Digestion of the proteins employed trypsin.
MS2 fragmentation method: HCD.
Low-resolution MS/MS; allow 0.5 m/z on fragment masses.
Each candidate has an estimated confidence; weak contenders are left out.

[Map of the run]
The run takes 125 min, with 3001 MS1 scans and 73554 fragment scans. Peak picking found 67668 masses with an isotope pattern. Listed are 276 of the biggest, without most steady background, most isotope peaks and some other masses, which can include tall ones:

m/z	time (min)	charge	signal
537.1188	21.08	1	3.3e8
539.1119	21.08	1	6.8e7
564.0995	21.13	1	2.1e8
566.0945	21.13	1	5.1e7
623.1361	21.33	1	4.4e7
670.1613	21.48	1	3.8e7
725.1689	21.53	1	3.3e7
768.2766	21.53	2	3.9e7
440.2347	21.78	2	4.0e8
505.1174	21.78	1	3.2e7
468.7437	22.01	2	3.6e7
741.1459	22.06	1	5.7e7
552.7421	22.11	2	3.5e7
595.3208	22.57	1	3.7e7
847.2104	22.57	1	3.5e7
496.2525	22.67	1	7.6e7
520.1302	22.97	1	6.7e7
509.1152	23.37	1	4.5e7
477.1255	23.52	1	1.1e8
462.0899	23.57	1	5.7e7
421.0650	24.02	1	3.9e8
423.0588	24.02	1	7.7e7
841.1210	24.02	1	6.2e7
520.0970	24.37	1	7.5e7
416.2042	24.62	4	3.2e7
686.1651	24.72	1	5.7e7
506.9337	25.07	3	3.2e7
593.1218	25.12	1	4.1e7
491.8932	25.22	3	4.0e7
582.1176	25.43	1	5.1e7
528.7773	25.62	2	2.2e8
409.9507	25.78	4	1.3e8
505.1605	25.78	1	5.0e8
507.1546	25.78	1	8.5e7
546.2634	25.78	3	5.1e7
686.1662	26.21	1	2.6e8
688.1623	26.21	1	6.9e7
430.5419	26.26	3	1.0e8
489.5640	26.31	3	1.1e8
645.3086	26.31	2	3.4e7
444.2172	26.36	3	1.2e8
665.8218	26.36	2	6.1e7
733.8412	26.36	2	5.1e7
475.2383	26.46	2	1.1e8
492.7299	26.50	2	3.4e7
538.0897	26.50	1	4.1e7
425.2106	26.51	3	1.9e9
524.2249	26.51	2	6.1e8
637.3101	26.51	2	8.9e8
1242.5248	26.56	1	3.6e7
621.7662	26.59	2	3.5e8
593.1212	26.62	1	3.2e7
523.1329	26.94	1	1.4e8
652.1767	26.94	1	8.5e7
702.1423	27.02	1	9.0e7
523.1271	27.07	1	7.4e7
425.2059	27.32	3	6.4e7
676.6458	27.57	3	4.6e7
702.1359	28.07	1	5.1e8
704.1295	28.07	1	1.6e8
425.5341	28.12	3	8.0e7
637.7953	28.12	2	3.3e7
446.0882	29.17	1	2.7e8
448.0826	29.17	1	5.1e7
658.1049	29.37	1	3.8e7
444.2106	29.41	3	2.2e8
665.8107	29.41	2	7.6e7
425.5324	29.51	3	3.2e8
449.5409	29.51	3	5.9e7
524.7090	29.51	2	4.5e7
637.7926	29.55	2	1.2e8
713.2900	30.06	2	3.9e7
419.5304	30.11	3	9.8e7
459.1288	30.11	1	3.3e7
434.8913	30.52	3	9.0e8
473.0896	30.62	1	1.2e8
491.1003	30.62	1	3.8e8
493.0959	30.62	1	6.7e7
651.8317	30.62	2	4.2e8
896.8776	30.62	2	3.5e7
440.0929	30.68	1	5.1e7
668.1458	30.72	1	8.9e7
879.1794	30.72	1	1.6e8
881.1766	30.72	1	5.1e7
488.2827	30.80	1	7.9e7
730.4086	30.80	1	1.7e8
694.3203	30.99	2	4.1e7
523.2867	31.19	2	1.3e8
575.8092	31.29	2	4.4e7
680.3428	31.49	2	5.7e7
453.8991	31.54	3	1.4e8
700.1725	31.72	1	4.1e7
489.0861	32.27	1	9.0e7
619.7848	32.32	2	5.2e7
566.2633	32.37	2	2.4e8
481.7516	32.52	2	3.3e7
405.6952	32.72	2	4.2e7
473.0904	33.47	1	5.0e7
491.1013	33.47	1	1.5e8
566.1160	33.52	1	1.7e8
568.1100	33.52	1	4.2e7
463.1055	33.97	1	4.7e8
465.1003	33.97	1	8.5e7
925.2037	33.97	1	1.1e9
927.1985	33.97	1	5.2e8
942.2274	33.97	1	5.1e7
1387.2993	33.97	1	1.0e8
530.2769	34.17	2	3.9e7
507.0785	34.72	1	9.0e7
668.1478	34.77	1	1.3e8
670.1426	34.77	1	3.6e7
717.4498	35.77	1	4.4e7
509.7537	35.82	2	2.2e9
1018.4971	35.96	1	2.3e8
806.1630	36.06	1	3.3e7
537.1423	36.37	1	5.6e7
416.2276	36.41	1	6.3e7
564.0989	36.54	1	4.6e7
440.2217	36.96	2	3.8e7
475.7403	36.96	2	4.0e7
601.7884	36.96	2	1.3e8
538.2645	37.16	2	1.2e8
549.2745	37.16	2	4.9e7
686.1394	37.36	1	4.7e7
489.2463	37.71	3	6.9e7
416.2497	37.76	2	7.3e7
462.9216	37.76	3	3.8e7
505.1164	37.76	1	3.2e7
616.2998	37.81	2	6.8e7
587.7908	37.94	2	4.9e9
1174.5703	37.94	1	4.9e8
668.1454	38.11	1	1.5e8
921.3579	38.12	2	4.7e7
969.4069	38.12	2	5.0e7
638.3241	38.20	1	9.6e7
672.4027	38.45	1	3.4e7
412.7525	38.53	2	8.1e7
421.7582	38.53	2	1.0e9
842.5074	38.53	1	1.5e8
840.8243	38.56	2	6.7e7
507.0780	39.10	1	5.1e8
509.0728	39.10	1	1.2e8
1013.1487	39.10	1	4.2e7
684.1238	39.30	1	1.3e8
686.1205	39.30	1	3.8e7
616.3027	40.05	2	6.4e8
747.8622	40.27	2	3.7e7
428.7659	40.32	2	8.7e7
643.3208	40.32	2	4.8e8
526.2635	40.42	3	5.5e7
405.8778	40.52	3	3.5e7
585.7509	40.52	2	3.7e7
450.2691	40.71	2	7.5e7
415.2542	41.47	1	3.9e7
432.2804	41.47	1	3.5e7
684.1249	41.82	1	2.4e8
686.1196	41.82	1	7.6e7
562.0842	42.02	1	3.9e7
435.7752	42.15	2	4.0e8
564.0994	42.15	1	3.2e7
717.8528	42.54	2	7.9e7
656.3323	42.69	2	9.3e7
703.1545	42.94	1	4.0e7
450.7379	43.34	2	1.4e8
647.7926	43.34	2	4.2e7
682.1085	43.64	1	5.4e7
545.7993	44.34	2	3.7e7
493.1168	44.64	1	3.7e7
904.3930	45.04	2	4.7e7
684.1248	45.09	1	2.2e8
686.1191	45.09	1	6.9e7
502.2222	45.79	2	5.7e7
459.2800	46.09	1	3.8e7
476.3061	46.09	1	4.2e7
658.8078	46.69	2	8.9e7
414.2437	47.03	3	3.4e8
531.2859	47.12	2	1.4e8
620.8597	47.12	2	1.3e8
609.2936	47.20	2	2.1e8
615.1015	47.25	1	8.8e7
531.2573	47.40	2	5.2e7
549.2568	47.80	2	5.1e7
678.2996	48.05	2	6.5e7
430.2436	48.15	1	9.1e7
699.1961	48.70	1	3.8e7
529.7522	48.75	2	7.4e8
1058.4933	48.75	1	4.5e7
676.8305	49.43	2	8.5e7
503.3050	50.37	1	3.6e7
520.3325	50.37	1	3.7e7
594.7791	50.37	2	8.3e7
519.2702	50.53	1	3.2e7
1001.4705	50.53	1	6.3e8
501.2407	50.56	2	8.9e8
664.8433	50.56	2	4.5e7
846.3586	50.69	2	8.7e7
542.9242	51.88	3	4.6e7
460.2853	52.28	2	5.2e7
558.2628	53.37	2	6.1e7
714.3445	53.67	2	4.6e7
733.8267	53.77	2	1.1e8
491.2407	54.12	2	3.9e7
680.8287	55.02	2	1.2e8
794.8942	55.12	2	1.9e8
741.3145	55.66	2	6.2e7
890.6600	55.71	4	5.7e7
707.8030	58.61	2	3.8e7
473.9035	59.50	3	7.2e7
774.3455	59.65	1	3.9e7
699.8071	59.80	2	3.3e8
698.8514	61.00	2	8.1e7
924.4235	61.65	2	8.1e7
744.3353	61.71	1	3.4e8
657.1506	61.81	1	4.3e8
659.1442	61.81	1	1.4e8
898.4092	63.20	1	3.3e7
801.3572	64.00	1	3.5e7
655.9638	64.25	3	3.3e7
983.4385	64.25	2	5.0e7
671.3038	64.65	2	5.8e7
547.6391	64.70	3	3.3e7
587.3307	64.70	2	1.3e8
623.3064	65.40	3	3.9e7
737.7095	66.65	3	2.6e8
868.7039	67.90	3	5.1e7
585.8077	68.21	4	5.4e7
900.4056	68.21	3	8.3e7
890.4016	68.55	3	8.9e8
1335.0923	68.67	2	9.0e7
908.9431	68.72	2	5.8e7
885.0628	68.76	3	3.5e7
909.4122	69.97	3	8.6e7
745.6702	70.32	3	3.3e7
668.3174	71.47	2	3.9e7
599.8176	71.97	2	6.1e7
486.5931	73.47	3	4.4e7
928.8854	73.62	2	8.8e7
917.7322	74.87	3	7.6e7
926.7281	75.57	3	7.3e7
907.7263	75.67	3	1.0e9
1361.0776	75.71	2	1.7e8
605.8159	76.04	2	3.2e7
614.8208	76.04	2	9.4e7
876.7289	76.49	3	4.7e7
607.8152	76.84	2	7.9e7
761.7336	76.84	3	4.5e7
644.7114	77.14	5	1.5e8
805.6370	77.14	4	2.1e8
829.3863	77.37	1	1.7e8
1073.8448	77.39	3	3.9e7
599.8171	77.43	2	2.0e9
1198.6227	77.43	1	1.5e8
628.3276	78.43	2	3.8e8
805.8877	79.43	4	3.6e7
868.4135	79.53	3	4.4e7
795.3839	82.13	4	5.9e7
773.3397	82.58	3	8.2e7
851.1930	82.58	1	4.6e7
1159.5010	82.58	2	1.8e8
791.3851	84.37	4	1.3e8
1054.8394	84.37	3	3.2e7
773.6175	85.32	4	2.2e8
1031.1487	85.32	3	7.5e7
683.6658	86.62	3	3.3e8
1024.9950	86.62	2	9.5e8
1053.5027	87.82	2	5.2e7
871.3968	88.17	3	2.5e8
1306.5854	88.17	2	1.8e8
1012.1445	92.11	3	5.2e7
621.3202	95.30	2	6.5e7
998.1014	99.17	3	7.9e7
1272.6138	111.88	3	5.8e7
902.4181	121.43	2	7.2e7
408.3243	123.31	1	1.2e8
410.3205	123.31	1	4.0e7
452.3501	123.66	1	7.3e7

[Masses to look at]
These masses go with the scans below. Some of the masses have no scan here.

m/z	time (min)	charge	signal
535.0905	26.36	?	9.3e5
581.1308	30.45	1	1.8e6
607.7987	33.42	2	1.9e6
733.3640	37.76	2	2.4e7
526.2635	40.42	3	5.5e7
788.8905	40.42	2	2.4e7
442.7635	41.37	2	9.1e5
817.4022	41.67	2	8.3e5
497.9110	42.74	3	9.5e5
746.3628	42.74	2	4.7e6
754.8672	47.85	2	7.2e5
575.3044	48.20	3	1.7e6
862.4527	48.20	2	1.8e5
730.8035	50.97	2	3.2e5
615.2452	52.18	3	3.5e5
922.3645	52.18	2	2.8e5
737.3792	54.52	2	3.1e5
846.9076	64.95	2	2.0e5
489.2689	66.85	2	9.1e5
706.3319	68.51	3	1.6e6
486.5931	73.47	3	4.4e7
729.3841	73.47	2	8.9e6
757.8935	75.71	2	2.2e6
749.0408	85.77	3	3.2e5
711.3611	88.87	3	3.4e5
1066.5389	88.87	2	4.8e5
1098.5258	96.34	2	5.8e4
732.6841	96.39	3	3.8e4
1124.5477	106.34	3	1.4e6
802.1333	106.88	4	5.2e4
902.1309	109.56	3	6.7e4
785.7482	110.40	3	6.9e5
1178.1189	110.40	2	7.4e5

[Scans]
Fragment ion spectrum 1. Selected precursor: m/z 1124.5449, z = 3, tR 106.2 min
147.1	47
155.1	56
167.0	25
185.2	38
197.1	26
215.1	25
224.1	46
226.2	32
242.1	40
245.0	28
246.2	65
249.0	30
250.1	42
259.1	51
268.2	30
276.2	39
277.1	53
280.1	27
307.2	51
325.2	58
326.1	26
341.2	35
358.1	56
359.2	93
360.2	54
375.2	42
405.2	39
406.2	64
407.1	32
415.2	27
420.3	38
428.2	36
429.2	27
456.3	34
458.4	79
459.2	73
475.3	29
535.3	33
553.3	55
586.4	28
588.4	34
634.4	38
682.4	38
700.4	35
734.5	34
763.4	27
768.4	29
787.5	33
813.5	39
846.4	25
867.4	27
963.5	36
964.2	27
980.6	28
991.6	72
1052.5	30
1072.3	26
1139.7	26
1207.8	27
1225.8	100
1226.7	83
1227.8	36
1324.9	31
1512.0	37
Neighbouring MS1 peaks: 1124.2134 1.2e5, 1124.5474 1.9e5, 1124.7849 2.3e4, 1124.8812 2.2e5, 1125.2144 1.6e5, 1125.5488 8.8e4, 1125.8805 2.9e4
Fragment matches: y1 (147.1) | b2 (155.1) | b3-H2O (224.1) | b3 (242.1) | y2 (246.2) | b4-H2O (325.2) | y3 (359.2) | b5 (456.3) | y4 (458.4) | b6-H2O (553.3) | y5 (586.4) | b7 (700.4) | b8 or y14++ (813.5) | y8 (991.6) | y10 (1225.8) | y10 isotope (1226.7) | y11 (1324.9)
Interpretation: GPSTLDELFEELDKNGDGEVSFEEFQVLVK picked at isotope +1
Chance of being right: 0.75
Next best: GPSTLDELFEELDKN(+0.98)GDGEVSFEEFQVLVK (prob. 0.15)

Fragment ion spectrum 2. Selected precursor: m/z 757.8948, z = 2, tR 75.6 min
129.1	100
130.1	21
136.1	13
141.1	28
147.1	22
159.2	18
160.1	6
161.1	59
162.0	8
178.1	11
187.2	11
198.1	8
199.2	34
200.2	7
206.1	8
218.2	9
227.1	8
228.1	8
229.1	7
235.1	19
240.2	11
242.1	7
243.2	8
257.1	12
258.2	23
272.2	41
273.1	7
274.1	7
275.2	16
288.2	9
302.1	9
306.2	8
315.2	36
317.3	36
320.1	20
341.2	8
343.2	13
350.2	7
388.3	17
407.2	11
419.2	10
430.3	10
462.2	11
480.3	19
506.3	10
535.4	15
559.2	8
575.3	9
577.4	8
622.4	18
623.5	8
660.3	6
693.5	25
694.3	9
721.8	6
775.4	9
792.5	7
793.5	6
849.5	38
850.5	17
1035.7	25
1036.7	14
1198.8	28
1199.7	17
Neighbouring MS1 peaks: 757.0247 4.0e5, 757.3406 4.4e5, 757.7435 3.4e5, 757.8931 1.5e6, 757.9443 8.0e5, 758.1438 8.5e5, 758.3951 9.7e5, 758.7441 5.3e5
Fragment matches: y1-H2O (129.1) | Imm-Y (136.1) | y1 (147.1) | Imm-W (159.2) | a1 (161.1) | y2-H2O (257.1) | y2-NH3 (258.2) | y2 (275.2) | b2 (317.3) | y3 (388.3) | b3-H2O (462.2) | b3 (480.3) | y4 (535.4) | y5 (622.4) | y5 isotope (623.5) | y6 (693.5) | y6 isotope (694.3) | y7 (792.5) | y8 (849.5) | y8 isotope (850.5) | y9 (1035.7) | y9 isotope (1036.7) | y10 (1198.8) | y10 isotope (1199.7)
Interpretation: M(+57.02)KYWGVASFLQK
Chance of being right: 0.35
Next best: (+57.02)-MKYWGVASFLQK (prob. 0.35); MK(+57.02)YWGVASFLQK (prob. 0.05); other (prob. 0.25)

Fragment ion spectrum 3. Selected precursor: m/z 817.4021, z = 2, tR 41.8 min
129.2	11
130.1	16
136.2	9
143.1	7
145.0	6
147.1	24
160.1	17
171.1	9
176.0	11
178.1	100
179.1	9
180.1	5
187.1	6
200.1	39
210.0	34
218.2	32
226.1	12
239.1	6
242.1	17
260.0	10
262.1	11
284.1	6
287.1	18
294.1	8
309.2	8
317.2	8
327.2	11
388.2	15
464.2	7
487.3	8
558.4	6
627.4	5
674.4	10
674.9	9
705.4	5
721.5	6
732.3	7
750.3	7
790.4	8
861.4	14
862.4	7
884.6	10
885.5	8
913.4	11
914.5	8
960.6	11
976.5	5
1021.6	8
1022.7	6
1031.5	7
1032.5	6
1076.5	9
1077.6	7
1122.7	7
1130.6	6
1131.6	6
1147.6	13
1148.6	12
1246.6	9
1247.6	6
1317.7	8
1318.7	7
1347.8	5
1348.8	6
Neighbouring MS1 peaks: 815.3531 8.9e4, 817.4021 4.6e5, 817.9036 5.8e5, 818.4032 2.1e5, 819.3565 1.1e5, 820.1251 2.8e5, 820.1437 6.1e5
Fragment matches: y1-H2O (129.2) | y1-NH3 (130.1) | Imm-Y (136.2) | a1 (145.0) | y1 (147.1) | y2-H2O (200.1) | y2 (218.2) | b2 (287.1) | y3 (317.2) | y4 (388.2) | y5 (487.3) | y6 (558.4) | y12++ (674.4) | y7 (721.5) | b6-H2O (732.3) | b6 (750.3) | y8 (884.6) | b7 (913.4) | b7 isotope (914.5) | y9 (1021.6) | y9 isotope (1022.7) | b8 (1076.5) | b8 isotope (1077.6) | y10 (1122.7) | b9-NH3 (1130.6) | b9 (1147.6) | b9 isotope (1148.6) | b10 (1246.6) | b10 isotope (1247.6) | b11 (1317.7) | b11 isotope (1318.7) | y12 (1347.8)
Interpretation: (+57.02)-DNPQTHYYAVAVAK
Chance of being right: 0.60
Next best: D(+57.02)NPQTHYYAVAVAK (prob. 0.10); other (prob. 0.30)

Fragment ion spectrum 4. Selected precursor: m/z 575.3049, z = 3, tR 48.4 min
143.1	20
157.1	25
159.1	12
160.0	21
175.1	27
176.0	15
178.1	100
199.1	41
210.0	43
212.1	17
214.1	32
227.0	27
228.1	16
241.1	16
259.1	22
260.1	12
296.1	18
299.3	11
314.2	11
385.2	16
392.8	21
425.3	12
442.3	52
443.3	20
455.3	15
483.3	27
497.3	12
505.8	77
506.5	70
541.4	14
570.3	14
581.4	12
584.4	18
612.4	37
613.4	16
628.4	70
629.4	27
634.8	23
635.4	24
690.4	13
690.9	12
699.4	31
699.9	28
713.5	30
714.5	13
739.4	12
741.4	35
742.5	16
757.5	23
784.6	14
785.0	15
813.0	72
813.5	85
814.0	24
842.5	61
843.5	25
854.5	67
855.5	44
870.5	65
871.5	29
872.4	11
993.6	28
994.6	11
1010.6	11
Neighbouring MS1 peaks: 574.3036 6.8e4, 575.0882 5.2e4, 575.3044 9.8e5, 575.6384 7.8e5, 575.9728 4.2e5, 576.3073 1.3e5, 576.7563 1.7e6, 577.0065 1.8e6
Fragment matches: b3++ or y1-H2O (157.1) | y1 (175.1) | y3 (385.2) | y4 (442.3) | y4 isotope (443.3) | b5 or y9-H2O++ (483.3) | y5 (541.4) | a6 (584.4) | b6 (612.4) | b6 isotope (613.4) | y6 (628.4) | y6 isotope (629.4) | a7 (713.5) | b7 (741.4) | b7 isotope (742.5) | y7 (757.5) | y15++ (784.6) | y8 (854.5) | y8 isotope (855.5) | b8 (870.5) | b8 isotope (871.5)
Interpretation: RVGGLEEEPESVGPLR
Chance of being right: 0.99

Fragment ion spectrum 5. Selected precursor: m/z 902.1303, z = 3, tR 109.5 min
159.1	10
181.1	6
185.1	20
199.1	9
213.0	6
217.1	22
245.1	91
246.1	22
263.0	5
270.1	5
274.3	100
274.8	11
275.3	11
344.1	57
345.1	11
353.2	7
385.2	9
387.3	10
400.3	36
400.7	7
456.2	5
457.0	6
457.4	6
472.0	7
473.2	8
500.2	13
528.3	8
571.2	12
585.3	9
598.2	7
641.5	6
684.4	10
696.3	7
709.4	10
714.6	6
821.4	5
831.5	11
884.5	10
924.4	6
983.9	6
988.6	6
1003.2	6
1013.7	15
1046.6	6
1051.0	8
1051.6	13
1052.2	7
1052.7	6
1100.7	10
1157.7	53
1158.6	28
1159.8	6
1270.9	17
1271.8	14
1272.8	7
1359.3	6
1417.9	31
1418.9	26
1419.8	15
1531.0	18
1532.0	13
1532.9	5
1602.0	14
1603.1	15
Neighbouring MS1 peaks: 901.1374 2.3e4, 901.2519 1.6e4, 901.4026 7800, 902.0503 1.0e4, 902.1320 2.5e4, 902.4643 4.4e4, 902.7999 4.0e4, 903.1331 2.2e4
Fragment matches: Imm-W (159.1) | a2 (217.1) | b2 (245.1) | b3 (344.1) | y4 (400.3) | b4 (457.4) | y5 (528.3) | y6 (641.5) | y8 (884.5) | y9 (1013.7) | y19++ (1051.0) | y10 (1100.7) | y11 (1157.7) | y11 isotope (1158.6) | y12 (1270.9) | y12 isotope (1271.8) | y13 (1417.9) | y13 isotope (1418.9) | y14 (1531.0) | y14 isotope (1532.0) | y15 (1602.0) | y15 isotope (1603.1)
Interpretation: DEVLFPSWEALFLGSEGWLKPGAR
Chance of being right: 0.99

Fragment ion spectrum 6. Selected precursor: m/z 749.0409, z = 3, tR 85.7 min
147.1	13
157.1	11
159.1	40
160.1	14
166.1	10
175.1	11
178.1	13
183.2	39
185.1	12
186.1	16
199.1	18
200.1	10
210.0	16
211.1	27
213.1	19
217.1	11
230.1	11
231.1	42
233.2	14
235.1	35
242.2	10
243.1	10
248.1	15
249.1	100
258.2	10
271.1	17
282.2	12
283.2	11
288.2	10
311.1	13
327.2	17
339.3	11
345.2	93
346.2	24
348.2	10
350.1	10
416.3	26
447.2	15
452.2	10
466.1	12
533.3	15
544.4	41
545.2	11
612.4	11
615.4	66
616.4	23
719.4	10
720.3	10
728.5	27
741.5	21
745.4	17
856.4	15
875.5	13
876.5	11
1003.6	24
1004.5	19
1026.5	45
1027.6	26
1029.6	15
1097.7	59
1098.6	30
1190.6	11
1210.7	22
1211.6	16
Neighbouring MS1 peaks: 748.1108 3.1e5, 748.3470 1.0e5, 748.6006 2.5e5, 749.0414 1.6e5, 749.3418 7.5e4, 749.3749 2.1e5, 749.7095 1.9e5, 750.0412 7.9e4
Fragment matches: y1 (147.1) | Imm-W (159.1) | y2 (248.1) | a2 (249.1) | y3-H2O (327.2) | y3 (345.2) | y4 (416.3) | b8++ (447.2) | y6 (544.4) | y7 (615.4) | y7 isotope (616.4) | y8 (728.5) | y9 (875.5) | b9-H2O (1003.6)
Interpretation: EFPDPHLGQWYFIAGAAPTK
Chance of being right: 0.99

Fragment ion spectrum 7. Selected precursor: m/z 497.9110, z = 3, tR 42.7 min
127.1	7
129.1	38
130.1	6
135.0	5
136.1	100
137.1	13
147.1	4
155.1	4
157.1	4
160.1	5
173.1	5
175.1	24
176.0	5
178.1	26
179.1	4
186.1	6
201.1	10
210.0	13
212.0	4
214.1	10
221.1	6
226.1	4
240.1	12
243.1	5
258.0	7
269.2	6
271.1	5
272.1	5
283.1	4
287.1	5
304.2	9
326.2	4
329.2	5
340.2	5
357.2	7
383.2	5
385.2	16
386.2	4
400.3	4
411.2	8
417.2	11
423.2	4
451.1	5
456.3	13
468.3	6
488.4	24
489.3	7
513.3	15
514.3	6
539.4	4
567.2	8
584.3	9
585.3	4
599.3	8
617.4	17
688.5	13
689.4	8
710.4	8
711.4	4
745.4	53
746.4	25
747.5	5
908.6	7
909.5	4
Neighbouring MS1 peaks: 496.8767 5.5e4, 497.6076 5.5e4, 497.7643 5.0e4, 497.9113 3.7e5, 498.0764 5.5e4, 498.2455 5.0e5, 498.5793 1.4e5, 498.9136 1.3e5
Fragment matches: a1 (129.1) | Imm-Y (136.1) | y1 (175.1) | a2 (186.1) | b2 (214.1) | a3 (243.1) | b3 (271.1) | y2-NH3 (287.1) | y2 (304.2) | a4 (357.2) | b4 (385.2) | b4 isotope (386.2) | y3-NH3 (400.3) | y3 (417.2) | b5 (456.3) | y4 (488.4) | y4 isotope (489.3) | b6 (513.3) | b6 isotope (514.3) | b7-NH3 (567.2) | b7 (584.3) | b7 isotope (585.3) | y5-H2O (599.3) | y5 (617.4) | y6 (688.5) | y7 (745.4) | y7 isotope (746.4) | y8 (908.6) | y8 isotope (909.5)
Interpretation: (+57.02)-VGGNAGAYGAEALER
Chance of being right: 0.90

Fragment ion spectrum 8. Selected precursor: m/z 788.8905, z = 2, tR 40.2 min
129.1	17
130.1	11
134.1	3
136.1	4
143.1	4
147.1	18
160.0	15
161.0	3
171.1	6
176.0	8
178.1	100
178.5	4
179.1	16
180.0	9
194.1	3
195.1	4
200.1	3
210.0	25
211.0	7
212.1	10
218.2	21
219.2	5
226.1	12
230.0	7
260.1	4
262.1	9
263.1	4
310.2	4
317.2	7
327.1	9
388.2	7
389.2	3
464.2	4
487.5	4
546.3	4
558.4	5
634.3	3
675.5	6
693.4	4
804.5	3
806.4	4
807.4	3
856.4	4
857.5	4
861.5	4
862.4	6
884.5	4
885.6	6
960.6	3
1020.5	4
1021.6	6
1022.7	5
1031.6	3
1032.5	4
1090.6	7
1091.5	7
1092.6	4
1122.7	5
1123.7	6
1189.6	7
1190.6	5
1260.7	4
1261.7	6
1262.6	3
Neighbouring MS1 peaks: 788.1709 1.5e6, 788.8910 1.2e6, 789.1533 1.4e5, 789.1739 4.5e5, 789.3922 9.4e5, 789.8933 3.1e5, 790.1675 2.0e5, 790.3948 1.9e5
Fragment matches: y1-H2O (129.1) | Imm-Y (136.1) | y1 (147.1) | y2-H2O (200.1) | b2-H2O (212.1) | y2 (218.2) | b2 (230.0) | b3-NH3 (310.2) | y3 (317.2) | b3 (327.1) | y4 (388.2) | y6 (558.4) | b6 (693.4) | b7 (856.4) | y8 (884.5) | y9 (1021.6) | y9 isotope (1022.7) | b9 (1090.6) | y10 (1122.7) | b10 (1189.6) | b10 isotope (1190.6) | b11 (1260.7)
Interpretation: DNPQTHYYAVAVAK
Chance of being right: 0.99

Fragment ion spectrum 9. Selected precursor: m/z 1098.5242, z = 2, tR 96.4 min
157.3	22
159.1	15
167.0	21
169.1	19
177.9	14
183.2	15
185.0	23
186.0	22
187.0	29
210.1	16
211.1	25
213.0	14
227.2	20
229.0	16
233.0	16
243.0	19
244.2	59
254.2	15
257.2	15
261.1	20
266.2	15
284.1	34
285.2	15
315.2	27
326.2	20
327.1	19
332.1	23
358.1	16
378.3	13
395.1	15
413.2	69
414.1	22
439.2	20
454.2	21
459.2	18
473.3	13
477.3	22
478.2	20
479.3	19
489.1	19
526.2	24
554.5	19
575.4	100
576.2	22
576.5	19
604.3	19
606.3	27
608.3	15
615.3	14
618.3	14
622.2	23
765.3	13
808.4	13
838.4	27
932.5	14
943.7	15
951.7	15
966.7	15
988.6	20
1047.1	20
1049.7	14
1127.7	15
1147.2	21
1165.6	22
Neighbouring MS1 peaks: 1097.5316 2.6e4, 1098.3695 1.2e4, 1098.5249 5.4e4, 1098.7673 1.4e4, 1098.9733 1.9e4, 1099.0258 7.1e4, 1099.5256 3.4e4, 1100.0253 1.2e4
Fragment matches: b2-H2O (167.0) | b2 (185.0) | y2 (244.2) | b3-H2O (266.2) | b3 (284.1) | y3 (315.2) | b4-H2O (395.1) | b4 (413.2) | b4 isotope (414.1) | b5 (526.2) | y5 (575.4) | y5 isotope (576.2) | y9 (1049.7)
Interpretation: SPVELDEDFDVIFDPYAPK
Chance of being right: 0.99

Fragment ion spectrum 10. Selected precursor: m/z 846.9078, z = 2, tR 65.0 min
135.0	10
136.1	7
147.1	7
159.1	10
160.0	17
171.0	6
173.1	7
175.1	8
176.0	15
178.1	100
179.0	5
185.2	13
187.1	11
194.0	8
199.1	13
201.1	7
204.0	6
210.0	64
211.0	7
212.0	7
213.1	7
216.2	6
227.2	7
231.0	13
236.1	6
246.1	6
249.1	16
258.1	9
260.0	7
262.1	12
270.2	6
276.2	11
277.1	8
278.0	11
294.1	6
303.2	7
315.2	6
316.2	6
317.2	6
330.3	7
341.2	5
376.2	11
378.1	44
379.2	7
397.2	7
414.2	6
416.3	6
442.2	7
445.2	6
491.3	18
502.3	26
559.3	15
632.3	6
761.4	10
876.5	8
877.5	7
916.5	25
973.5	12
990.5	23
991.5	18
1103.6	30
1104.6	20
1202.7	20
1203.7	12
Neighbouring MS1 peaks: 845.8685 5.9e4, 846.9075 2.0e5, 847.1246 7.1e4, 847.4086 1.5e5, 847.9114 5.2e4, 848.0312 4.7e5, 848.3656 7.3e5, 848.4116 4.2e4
Fragment matches: y1 (175.1) | b2-H2O (213.1) | b2 (231.0) | b3 (378.1) | b3 isotope (379.2) | y3-H2O (414.2) | b4 (491.3) | y5 (632.3) | y6 (761.4) | y7 (876.5) | y8-NH3 (973.5) | y8 (990.5) | y8 isotope (991.5) | y9 (1103.6) | y9 isotope (1104.6) | y10 (1202.7) | y10 isotope (1203.7)
Interpretation: DDFIVLNDETVQER
Chance of being right: 0.99

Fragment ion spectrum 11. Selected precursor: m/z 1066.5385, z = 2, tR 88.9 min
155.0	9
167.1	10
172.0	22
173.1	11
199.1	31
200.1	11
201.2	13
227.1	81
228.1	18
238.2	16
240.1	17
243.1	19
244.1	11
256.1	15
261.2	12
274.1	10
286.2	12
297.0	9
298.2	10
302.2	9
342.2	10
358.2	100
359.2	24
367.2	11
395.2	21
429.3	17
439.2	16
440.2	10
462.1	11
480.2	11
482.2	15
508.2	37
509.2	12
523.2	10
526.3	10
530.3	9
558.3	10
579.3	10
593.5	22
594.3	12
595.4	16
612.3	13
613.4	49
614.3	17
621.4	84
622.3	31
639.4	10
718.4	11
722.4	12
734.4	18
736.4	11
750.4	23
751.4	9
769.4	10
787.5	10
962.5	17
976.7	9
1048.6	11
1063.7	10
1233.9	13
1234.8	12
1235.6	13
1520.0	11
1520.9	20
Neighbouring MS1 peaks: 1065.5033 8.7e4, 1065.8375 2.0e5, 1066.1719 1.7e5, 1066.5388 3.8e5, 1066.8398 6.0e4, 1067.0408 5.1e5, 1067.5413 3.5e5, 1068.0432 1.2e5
Fragment matches: b2-NH3 (155.0) | b2 (172.0) | y2-H2O (243.1) | y2 (261.2) | b4 (342.2) | y3 (358.2) | y3 isotope (359.2) | y4 (429.3) | b5-H2O (439.2) | a6 (530.3) | b6 (558.3) | y6-H2O (595.4) | y6 (613.4) | y6 isotope (614.3) | b7-H2O (639.4) | b8-NH3 (769.4) | y9 (976.7) | y11 (1233.9) | y11 isotope (1234.8)
Interpretation: GNLGDTVELPC(+57.02)HLLPSAPEI
Chance of being right: 0.90

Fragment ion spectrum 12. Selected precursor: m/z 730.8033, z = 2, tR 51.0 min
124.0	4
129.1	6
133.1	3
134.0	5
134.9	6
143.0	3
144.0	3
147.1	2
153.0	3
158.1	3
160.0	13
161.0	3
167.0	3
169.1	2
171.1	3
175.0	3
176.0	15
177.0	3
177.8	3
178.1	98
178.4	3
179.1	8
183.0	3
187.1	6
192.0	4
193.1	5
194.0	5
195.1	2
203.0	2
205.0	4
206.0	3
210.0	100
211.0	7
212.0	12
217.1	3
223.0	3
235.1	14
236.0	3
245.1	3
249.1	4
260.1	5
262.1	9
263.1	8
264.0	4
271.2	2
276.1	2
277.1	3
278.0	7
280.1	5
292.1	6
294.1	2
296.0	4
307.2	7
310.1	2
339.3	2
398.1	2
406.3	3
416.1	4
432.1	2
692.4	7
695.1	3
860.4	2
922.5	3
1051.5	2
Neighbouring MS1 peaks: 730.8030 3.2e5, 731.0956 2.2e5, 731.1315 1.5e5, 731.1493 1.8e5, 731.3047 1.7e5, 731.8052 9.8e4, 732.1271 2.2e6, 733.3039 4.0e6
Fragment matches: y1-H2O (129.1) | y1 (147.1) | a2 (235.1) | b2-H2O (245.1) | y2 (307.2) | y3 (406.3) | y6 (692.4) | y9 (1051.5)
Interpretation: DFFETEGNDVC(+57.02)K
Chance of being right: 0.85
Next best: other (prob. 0.15)

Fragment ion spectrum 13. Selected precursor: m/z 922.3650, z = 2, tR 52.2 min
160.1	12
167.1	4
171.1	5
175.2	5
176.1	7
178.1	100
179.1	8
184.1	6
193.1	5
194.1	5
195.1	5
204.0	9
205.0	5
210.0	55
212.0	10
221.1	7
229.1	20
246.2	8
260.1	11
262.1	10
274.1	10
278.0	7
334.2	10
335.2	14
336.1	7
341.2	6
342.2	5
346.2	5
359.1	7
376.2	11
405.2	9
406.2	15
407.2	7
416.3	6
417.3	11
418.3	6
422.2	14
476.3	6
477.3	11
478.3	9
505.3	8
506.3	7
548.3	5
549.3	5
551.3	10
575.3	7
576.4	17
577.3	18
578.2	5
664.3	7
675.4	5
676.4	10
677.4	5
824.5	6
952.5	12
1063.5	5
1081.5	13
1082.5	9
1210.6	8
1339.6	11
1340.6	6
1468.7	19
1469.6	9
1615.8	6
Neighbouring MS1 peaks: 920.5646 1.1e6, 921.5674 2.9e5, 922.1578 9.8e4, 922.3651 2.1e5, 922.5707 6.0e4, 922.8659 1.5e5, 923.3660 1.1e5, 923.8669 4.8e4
Fragment matches: y1 (175.2) | b2-NH3 (212.0) | b2 (229.1) | y2 (335.2) | b3-NH3 (359.1) | b3 (376.2) | y3-NH3 (405.2) | y3 (422.2) | a4 (477.3) | b4 (505.3) | y4 (551.3) | y5 (664.3) | y6 (824.5) | y7 (952.5) | y8-H2O (1063.5) | y8 (1081.5) | y8 isotope (1082.5) | y9 (1210.6) | y10 (1339.6) | y10 isotope (1340.6) | y11 (1468.7) | y11 isotope (1469.6) | y12 (1615.8)
Interpretation: NNFEEEEQC(+57.02)LESC(+57.02)R
Chance of being right: 0.99

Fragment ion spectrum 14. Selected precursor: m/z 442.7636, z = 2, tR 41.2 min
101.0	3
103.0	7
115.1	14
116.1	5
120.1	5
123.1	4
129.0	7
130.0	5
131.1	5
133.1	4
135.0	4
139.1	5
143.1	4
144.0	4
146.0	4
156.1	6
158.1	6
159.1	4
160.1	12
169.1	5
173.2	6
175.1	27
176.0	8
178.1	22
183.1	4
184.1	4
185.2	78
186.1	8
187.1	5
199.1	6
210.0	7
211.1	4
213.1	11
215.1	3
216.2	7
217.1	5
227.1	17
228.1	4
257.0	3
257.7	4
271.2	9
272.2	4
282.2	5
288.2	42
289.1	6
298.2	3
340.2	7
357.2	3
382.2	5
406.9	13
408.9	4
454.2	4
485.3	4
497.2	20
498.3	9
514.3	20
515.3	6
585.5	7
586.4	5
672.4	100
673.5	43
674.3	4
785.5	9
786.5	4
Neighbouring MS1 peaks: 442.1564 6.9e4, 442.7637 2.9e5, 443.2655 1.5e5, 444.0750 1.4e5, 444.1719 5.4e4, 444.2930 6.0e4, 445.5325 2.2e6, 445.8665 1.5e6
Fragment matches: y1-NH3 (158.1) | y1 (175.1) | a2 (185.2) | b2 (213.1) | y2-NH3 (271.2) | b3-H2O (282.2) | y2 (288.2) | y4-NH3 (497.2) | y4-NH3 isotope (498.3) | y4 (514.3) | y4 isotope (515.3) | y6 (672.4) | y6 isotope (673.5) | y7 (785.5) | y7 isotope (786.5)
Interpretation: VISAPELR
Chance of being right: 0.99

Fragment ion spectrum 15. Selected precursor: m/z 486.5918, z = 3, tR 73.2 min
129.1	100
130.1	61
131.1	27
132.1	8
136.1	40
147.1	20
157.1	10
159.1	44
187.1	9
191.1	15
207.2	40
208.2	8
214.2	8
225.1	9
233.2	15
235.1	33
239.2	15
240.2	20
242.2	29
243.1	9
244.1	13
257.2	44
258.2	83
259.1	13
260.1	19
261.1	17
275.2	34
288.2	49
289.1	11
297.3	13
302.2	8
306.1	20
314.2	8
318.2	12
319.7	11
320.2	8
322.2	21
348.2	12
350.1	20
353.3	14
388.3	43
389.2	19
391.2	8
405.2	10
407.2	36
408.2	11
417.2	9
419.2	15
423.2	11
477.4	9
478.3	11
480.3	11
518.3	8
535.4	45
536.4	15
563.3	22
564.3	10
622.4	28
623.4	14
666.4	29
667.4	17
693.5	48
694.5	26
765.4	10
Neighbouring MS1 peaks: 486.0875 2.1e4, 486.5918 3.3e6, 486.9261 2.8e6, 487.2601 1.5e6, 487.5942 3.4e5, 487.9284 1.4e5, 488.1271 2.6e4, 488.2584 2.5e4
Fragment matches: y1-H2O (129.1) | Imm-Y (136.1) | y1 (147.1) | Imm-W (159.1) | b2-H2O (242.2) | y2-H2O (257.2) | y2-NH3 (258.2) | b2 (260.1) | y2 (275.2) | y3 (388.3) | b3-H2O (405.2) | b3 (423.2) | y9++ or y4-NH3 (518.3) | y4 (535.4) | y4 isotope (536.4) | y5 (622.4) | y5 isotope (623.4) | b5 (666.4) | b5 isotope (667.4) | y6 (693.5) | y6 isotope (694.5) | b6 (765.4)
Interpretation: MKYWGVASFLQK
Chance of being right: 0.99

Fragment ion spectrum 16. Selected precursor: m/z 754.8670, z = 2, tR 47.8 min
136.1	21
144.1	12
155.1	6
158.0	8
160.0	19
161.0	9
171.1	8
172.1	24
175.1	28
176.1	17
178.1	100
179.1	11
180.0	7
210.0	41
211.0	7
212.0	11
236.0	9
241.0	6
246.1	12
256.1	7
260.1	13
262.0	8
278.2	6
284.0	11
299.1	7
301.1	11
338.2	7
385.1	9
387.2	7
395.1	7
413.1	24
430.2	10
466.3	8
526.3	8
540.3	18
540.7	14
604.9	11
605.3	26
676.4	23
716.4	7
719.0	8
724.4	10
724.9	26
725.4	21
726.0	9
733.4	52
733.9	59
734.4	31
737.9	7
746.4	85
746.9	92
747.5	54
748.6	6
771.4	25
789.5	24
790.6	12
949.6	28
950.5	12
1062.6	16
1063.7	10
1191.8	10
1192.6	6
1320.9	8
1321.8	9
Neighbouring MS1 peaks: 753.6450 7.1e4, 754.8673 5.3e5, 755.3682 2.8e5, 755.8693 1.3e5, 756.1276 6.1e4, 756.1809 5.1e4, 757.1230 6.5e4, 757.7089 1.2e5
Fragment matches: Imm-Y (136.1) | a1 (144.1) | y1-NH3 (158.0) | b1 (172.1) | y1 (175.1) | b2-NH3 (284.0) | b2 (301.1) | y2 (338.2) | b3-NH3 (413.1) | b3 (430.2) | y3 (466.3) | b4-NH3 (526.3) | y8++ (540.3) | y9++ (604.9) | y5-NH3 (676.4) | y6-NH3 (789.5) | y6-NH3 isotope (790.6) | y8-NH3 (1062.6) | y8-NH3 isotope (1063.7)
Interpretation: (+43.01)-QEELC(+57.02)LARQYR
Chance of being right: 0.85
Next best: other (prob. 0.15)

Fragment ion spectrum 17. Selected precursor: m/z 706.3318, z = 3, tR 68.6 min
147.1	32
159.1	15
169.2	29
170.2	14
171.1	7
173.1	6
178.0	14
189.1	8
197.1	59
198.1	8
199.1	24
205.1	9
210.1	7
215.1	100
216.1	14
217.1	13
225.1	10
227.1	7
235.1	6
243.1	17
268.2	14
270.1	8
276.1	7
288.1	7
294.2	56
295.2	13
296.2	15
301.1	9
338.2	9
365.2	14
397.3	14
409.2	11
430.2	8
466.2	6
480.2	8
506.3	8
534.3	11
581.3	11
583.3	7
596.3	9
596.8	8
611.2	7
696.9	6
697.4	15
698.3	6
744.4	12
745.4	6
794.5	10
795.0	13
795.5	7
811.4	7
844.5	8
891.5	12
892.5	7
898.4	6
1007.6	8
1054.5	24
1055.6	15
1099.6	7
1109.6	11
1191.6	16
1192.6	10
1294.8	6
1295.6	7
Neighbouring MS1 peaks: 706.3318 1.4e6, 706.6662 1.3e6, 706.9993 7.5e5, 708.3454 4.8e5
Fragment matches: y1 (147.1) | y3++ (205.1) | a2 (215.1) | b2-H2O (225.1) | b2 (243.1) | y2-H2O (276.1) | y2 (294.2) | b3-H2O (296.2) | y3 (409.2) | y4 (480.2) | y5 (581.3) | y9++ (596.3) | y6 (744.4) | y6 isotope (745.4) | y13++ (794.5) | y7 (891.5) | y7 isotope (892.5) | y8 (1054.5) | y8 isotope (1055.6) | y9 (1191.6) | y9 isotope (1192.6)
Interpretation: EIASEPVAEHYFYTADFK
Chance of being right: 0.99

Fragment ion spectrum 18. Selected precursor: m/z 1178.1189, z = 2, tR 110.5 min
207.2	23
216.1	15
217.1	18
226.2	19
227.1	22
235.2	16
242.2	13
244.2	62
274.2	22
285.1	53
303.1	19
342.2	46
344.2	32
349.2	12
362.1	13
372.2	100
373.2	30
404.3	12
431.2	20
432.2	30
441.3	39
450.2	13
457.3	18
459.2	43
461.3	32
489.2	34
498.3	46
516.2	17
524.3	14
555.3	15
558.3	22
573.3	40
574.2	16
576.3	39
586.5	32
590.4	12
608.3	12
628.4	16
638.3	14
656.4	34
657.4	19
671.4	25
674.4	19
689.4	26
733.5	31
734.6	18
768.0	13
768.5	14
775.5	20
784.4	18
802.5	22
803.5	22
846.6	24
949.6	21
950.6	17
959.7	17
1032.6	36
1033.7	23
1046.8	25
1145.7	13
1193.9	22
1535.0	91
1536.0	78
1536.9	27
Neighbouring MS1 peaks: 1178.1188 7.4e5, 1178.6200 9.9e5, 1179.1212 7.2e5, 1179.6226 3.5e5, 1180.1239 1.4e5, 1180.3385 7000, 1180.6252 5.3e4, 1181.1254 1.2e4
Fragment matches: b2-H2O (207.2) | y2-H2O (226.2) | y2-NH3 (227.1) | y2 (244.2) | a3 (344.2) | b3 or y3 (372.2) | a4 (431.2) | b4-H2O (441.3) | b4 (459.2) | b5-H2O (498.3) | b5 (516.2) | b6-H2O (555.3) | b6 (573.3) | b6 isotope (574.2) | y5 (586.5) | b7-H2O (656.4) | b7 (674.4) | y6 (733.5) | y6 isotope (734.6) | y13++ (768.0) | b8-H2O (803.5) | y7 (846.6) | y8 (959.7) | y9 (1046.8) | y13 (1535.0) | y13 isotope (1536.0)
Interpretation: (-17.03)-QLFSGGTFPEDFSILFTIKPK
Chance of being right: 0.99

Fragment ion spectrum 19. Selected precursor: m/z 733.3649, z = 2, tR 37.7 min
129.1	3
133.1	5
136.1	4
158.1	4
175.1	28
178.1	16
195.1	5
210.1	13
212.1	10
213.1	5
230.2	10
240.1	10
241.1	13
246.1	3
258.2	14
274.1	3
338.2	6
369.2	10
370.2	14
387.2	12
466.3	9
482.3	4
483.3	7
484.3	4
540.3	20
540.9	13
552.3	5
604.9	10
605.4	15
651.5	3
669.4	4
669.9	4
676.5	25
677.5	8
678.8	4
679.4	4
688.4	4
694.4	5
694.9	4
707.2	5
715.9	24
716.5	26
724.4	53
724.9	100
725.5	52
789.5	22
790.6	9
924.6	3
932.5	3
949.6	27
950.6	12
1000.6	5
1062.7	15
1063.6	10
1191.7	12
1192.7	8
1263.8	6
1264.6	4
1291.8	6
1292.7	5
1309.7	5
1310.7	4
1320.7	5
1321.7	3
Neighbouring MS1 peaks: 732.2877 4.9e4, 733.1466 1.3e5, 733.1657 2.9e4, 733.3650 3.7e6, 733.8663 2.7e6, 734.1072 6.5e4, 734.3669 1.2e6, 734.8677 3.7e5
Against scan 16, this peptide measures about 43.00 Da lighter. The peaks in common include that scan's y1, y2, y3, y8++ and y9++. Moved by the same mass: scan 16's b2 to 258.2, b3 to 387.2.
Fragment matches: Imm-Y (136.1) | y1-NH3 (158.1) | y1 (175.1) | a2 (230.2) | b2-H2O (240.1) | b2-NH3 (241.1) | b2 (258.2) | y2 (338.2) | b3-H2O (369.2) | b3-NH3 (370.2) | b3 (387.2) | y3 (466.3) | b4-H2O (482.3) | b4-NH3 (483.3) | y8++ (540.3) | y9++ (604.9) | y10++ (669.4) | y5-NH3 (676.5) | y5-NH3 isotope (677.5) | precursor-H2O++ (724.4) | y6-NH3 (789.5) | y6-NH3 isotope (790.6) | y7-NH3 (949.6) | y7-NH3 isotope (950.6) | b8 (1000.6) | y8-NH3 (1062.7) | y8-NH3 isotope (1063.6) | y9-NH3 (1191.7) | y9-NH3 isotope (1192.7) | b10 (1291.8) | b10 isotope (1292.7) | y10-NH3 (1320.7) | y10-NH3 isotope (1321.7)
Interpretation: QEELC(+57.02)LARQYR
Chance of being right: 0.99

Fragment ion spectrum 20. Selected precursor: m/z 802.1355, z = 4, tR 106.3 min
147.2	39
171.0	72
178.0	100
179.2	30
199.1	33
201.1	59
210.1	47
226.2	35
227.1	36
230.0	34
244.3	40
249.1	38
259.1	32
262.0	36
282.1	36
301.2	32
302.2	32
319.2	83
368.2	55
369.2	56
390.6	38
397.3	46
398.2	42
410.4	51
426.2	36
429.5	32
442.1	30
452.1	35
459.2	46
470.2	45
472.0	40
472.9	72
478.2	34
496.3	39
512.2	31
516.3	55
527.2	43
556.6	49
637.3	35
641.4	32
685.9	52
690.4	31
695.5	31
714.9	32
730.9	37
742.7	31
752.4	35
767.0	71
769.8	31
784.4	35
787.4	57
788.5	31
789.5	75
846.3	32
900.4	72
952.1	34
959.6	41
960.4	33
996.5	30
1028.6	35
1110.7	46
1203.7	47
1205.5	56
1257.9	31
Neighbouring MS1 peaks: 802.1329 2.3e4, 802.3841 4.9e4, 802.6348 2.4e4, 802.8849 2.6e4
Fragment matches: y1 (147.2) | y3 (301.2) | y5 (429.5) | b6 (496.3) | y6 (516.3) | b10 (752.4) | b12 (996.5)
Interpretation: (+43.01)-GSPGGPGAAGFPGGRGPPGPPGSNGNPGPPGSSGAPGK
Chance of being right: 0.30
Next best: other (prob. 0.70)

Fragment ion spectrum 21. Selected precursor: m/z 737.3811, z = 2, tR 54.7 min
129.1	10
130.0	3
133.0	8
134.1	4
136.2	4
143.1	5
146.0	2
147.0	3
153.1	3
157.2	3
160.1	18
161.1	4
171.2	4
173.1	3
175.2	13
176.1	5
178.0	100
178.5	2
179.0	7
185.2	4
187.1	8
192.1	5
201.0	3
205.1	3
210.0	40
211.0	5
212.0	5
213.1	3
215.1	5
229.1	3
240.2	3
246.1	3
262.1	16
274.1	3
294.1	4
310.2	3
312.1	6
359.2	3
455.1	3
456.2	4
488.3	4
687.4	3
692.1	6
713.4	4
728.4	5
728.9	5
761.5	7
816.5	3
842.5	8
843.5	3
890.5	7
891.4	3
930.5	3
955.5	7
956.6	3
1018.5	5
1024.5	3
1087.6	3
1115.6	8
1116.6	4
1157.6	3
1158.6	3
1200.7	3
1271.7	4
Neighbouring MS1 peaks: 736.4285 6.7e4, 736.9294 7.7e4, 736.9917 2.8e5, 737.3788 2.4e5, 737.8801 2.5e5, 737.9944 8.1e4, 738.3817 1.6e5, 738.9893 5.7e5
Fragment matches: no assignments
Interpretation: unidentified

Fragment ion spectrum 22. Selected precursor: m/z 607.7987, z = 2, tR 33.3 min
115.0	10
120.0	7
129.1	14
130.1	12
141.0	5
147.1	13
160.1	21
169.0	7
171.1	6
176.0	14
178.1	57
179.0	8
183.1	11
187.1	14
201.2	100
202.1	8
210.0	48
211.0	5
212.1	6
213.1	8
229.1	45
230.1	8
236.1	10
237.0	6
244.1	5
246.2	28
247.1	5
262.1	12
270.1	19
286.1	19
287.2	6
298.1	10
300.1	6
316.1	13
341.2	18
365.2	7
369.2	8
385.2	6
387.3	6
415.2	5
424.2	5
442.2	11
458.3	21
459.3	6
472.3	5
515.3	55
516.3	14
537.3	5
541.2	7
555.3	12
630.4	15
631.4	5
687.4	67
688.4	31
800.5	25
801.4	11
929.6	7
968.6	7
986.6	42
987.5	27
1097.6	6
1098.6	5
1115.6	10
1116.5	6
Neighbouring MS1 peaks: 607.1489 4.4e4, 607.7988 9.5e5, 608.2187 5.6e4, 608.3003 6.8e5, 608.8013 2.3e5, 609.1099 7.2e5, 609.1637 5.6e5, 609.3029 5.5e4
Fragment matches: y1-H2O (129.1) | y1 (147.1) | a2 (201.2) | b2 (229.1) | y2 (246.2) | b3 (286.1) | a4 (387.3) | b4 (415.2) | y4 (458.3) | y4 isotope (459.3) | y5 (515.3) | y5 isotope (516.3) | y6 (630.4) | y6 isotope (631.4) | y7 (687.4) | y7 isotope (688.4) | y8 (800.5) | y8 isotope (801.4) | y9 (929.6) | y10-H2O (968.6) | y10 (986.6) | y10 isotope (987.5) | y11-H2O (1097.6) | y11 (1115.6) | y11 isotope (1116.5)
Interpretation: VEGELGDGPDVK
Chance of being right: 0.99

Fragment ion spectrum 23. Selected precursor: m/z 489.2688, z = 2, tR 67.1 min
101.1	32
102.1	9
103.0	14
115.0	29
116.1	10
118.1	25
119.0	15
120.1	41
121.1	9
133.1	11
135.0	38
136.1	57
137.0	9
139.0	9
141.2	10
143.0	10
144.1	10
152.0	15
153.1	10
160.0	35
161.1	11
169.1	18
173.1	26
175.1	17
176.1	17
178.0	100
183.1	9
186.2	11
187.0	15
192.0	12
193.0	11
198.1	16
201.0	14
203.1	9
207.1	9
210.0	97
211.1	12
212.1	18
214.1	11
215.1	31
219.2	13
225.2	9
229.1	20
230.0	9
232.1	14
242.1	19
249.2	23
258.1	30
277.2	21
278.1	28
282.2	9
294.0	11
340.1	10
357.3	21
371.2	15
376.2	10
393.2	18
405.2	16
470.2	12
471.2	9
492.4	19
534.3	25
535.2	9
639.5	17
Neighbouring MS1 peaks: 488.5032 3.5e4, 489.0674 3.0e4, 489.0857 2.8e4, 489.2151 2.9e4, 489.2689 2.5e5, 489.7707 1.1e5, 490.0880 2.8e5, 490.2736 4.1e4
Fragment matches: y1 (118.1) | y2-H2O (214.1) | y2 (232.1) | a2 (249.2) | b2 (277.2) | b3 (405.2) | b4 (534.3) | b4 isotope (535.2)
Interpretation: YLQEVINV
Chance of being right: 0.75
Next best: other (prob. 0.25)

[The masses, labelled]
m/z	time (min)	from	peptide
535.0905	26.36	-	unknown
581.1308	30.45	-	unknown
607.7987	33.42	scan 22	VEGELGDGPDVK
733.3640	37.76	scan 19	QEELC(+57.02)LARQYR
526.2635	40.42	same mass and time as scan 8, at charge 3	DNPQTHYYAVAVAK
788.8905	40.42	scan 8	DNPQTHYYAVAVAK
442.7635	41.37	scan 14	VISAPELR
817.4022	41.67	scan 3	(+57.02)-DNPQTHYYAVAVAK (uncertain)
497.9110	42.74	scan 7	(+57.02)-VGGNAGAYGAEALER
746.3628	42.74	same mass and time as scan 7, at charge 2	(+57.02)-VGGNAGAYGAEALER
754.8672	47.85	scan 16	(+43.01)-QEELC(+57.02)LARQYR
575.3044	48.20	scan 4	RVGGLEEEPESVGPLR
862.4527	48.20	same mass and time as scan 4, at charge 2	RVGGLEEEPESVGPLR
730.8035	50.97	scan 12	DFFETEGNDVC(+57.02)K
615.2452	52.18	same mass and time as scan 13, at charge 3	NNFEEEEQC(+57.02)LESC(+57.02)R
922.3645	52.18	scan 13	NNFEEEEQC(+57.02)LESC(+57.02)R
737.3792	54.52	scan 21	unknown
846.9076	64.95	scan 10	DDFIVLNDETVQER
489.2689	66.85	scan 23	YLQEVINV (uncertain)
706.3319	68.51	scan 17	EIASEPVAEHYFYTADFK
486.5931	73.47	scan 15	MKYWGVASFLQK
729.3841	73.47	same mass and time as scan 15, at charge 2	MKYWGVASFLQK
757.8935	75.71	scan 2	M(+57.02)KYWGVASFLQK (only a guess)
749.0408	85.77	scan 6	EFPDPHLGQWYFIAGAAPTK
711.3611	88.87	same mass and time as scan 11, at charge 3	GNLGDTVELPC(+57.02)HLLPSAPEI
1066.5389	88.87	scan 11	GNLGDTVELPC(+57.02)HLLPSAPEI
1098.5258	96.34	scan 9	SPVELDEDFDVIFDPYAPK
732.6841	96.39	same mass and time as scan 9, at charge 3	SPVELDEDFDVIFDPYAPK
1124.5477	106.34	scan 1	GPSTLDELFEELDKNGDGEVSFEEFQVLVK picked at isotope +1 (modification uncertain)
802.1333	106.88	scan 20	(+43.01)-GSPGGPGAAGFPGGRGPPGPPGSNGNPGPPGSSGAPGK (only a guess)
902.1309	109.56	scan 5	DEVLFPSWEALFLGSEGWLKPGAR
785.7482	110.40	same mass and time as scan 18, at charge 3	(-17.03)-QLFSGGTFPEDFSILFTIKPK
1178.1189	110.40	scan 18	(-17.03)-QLFSGGTFPEDFSILFTIKPK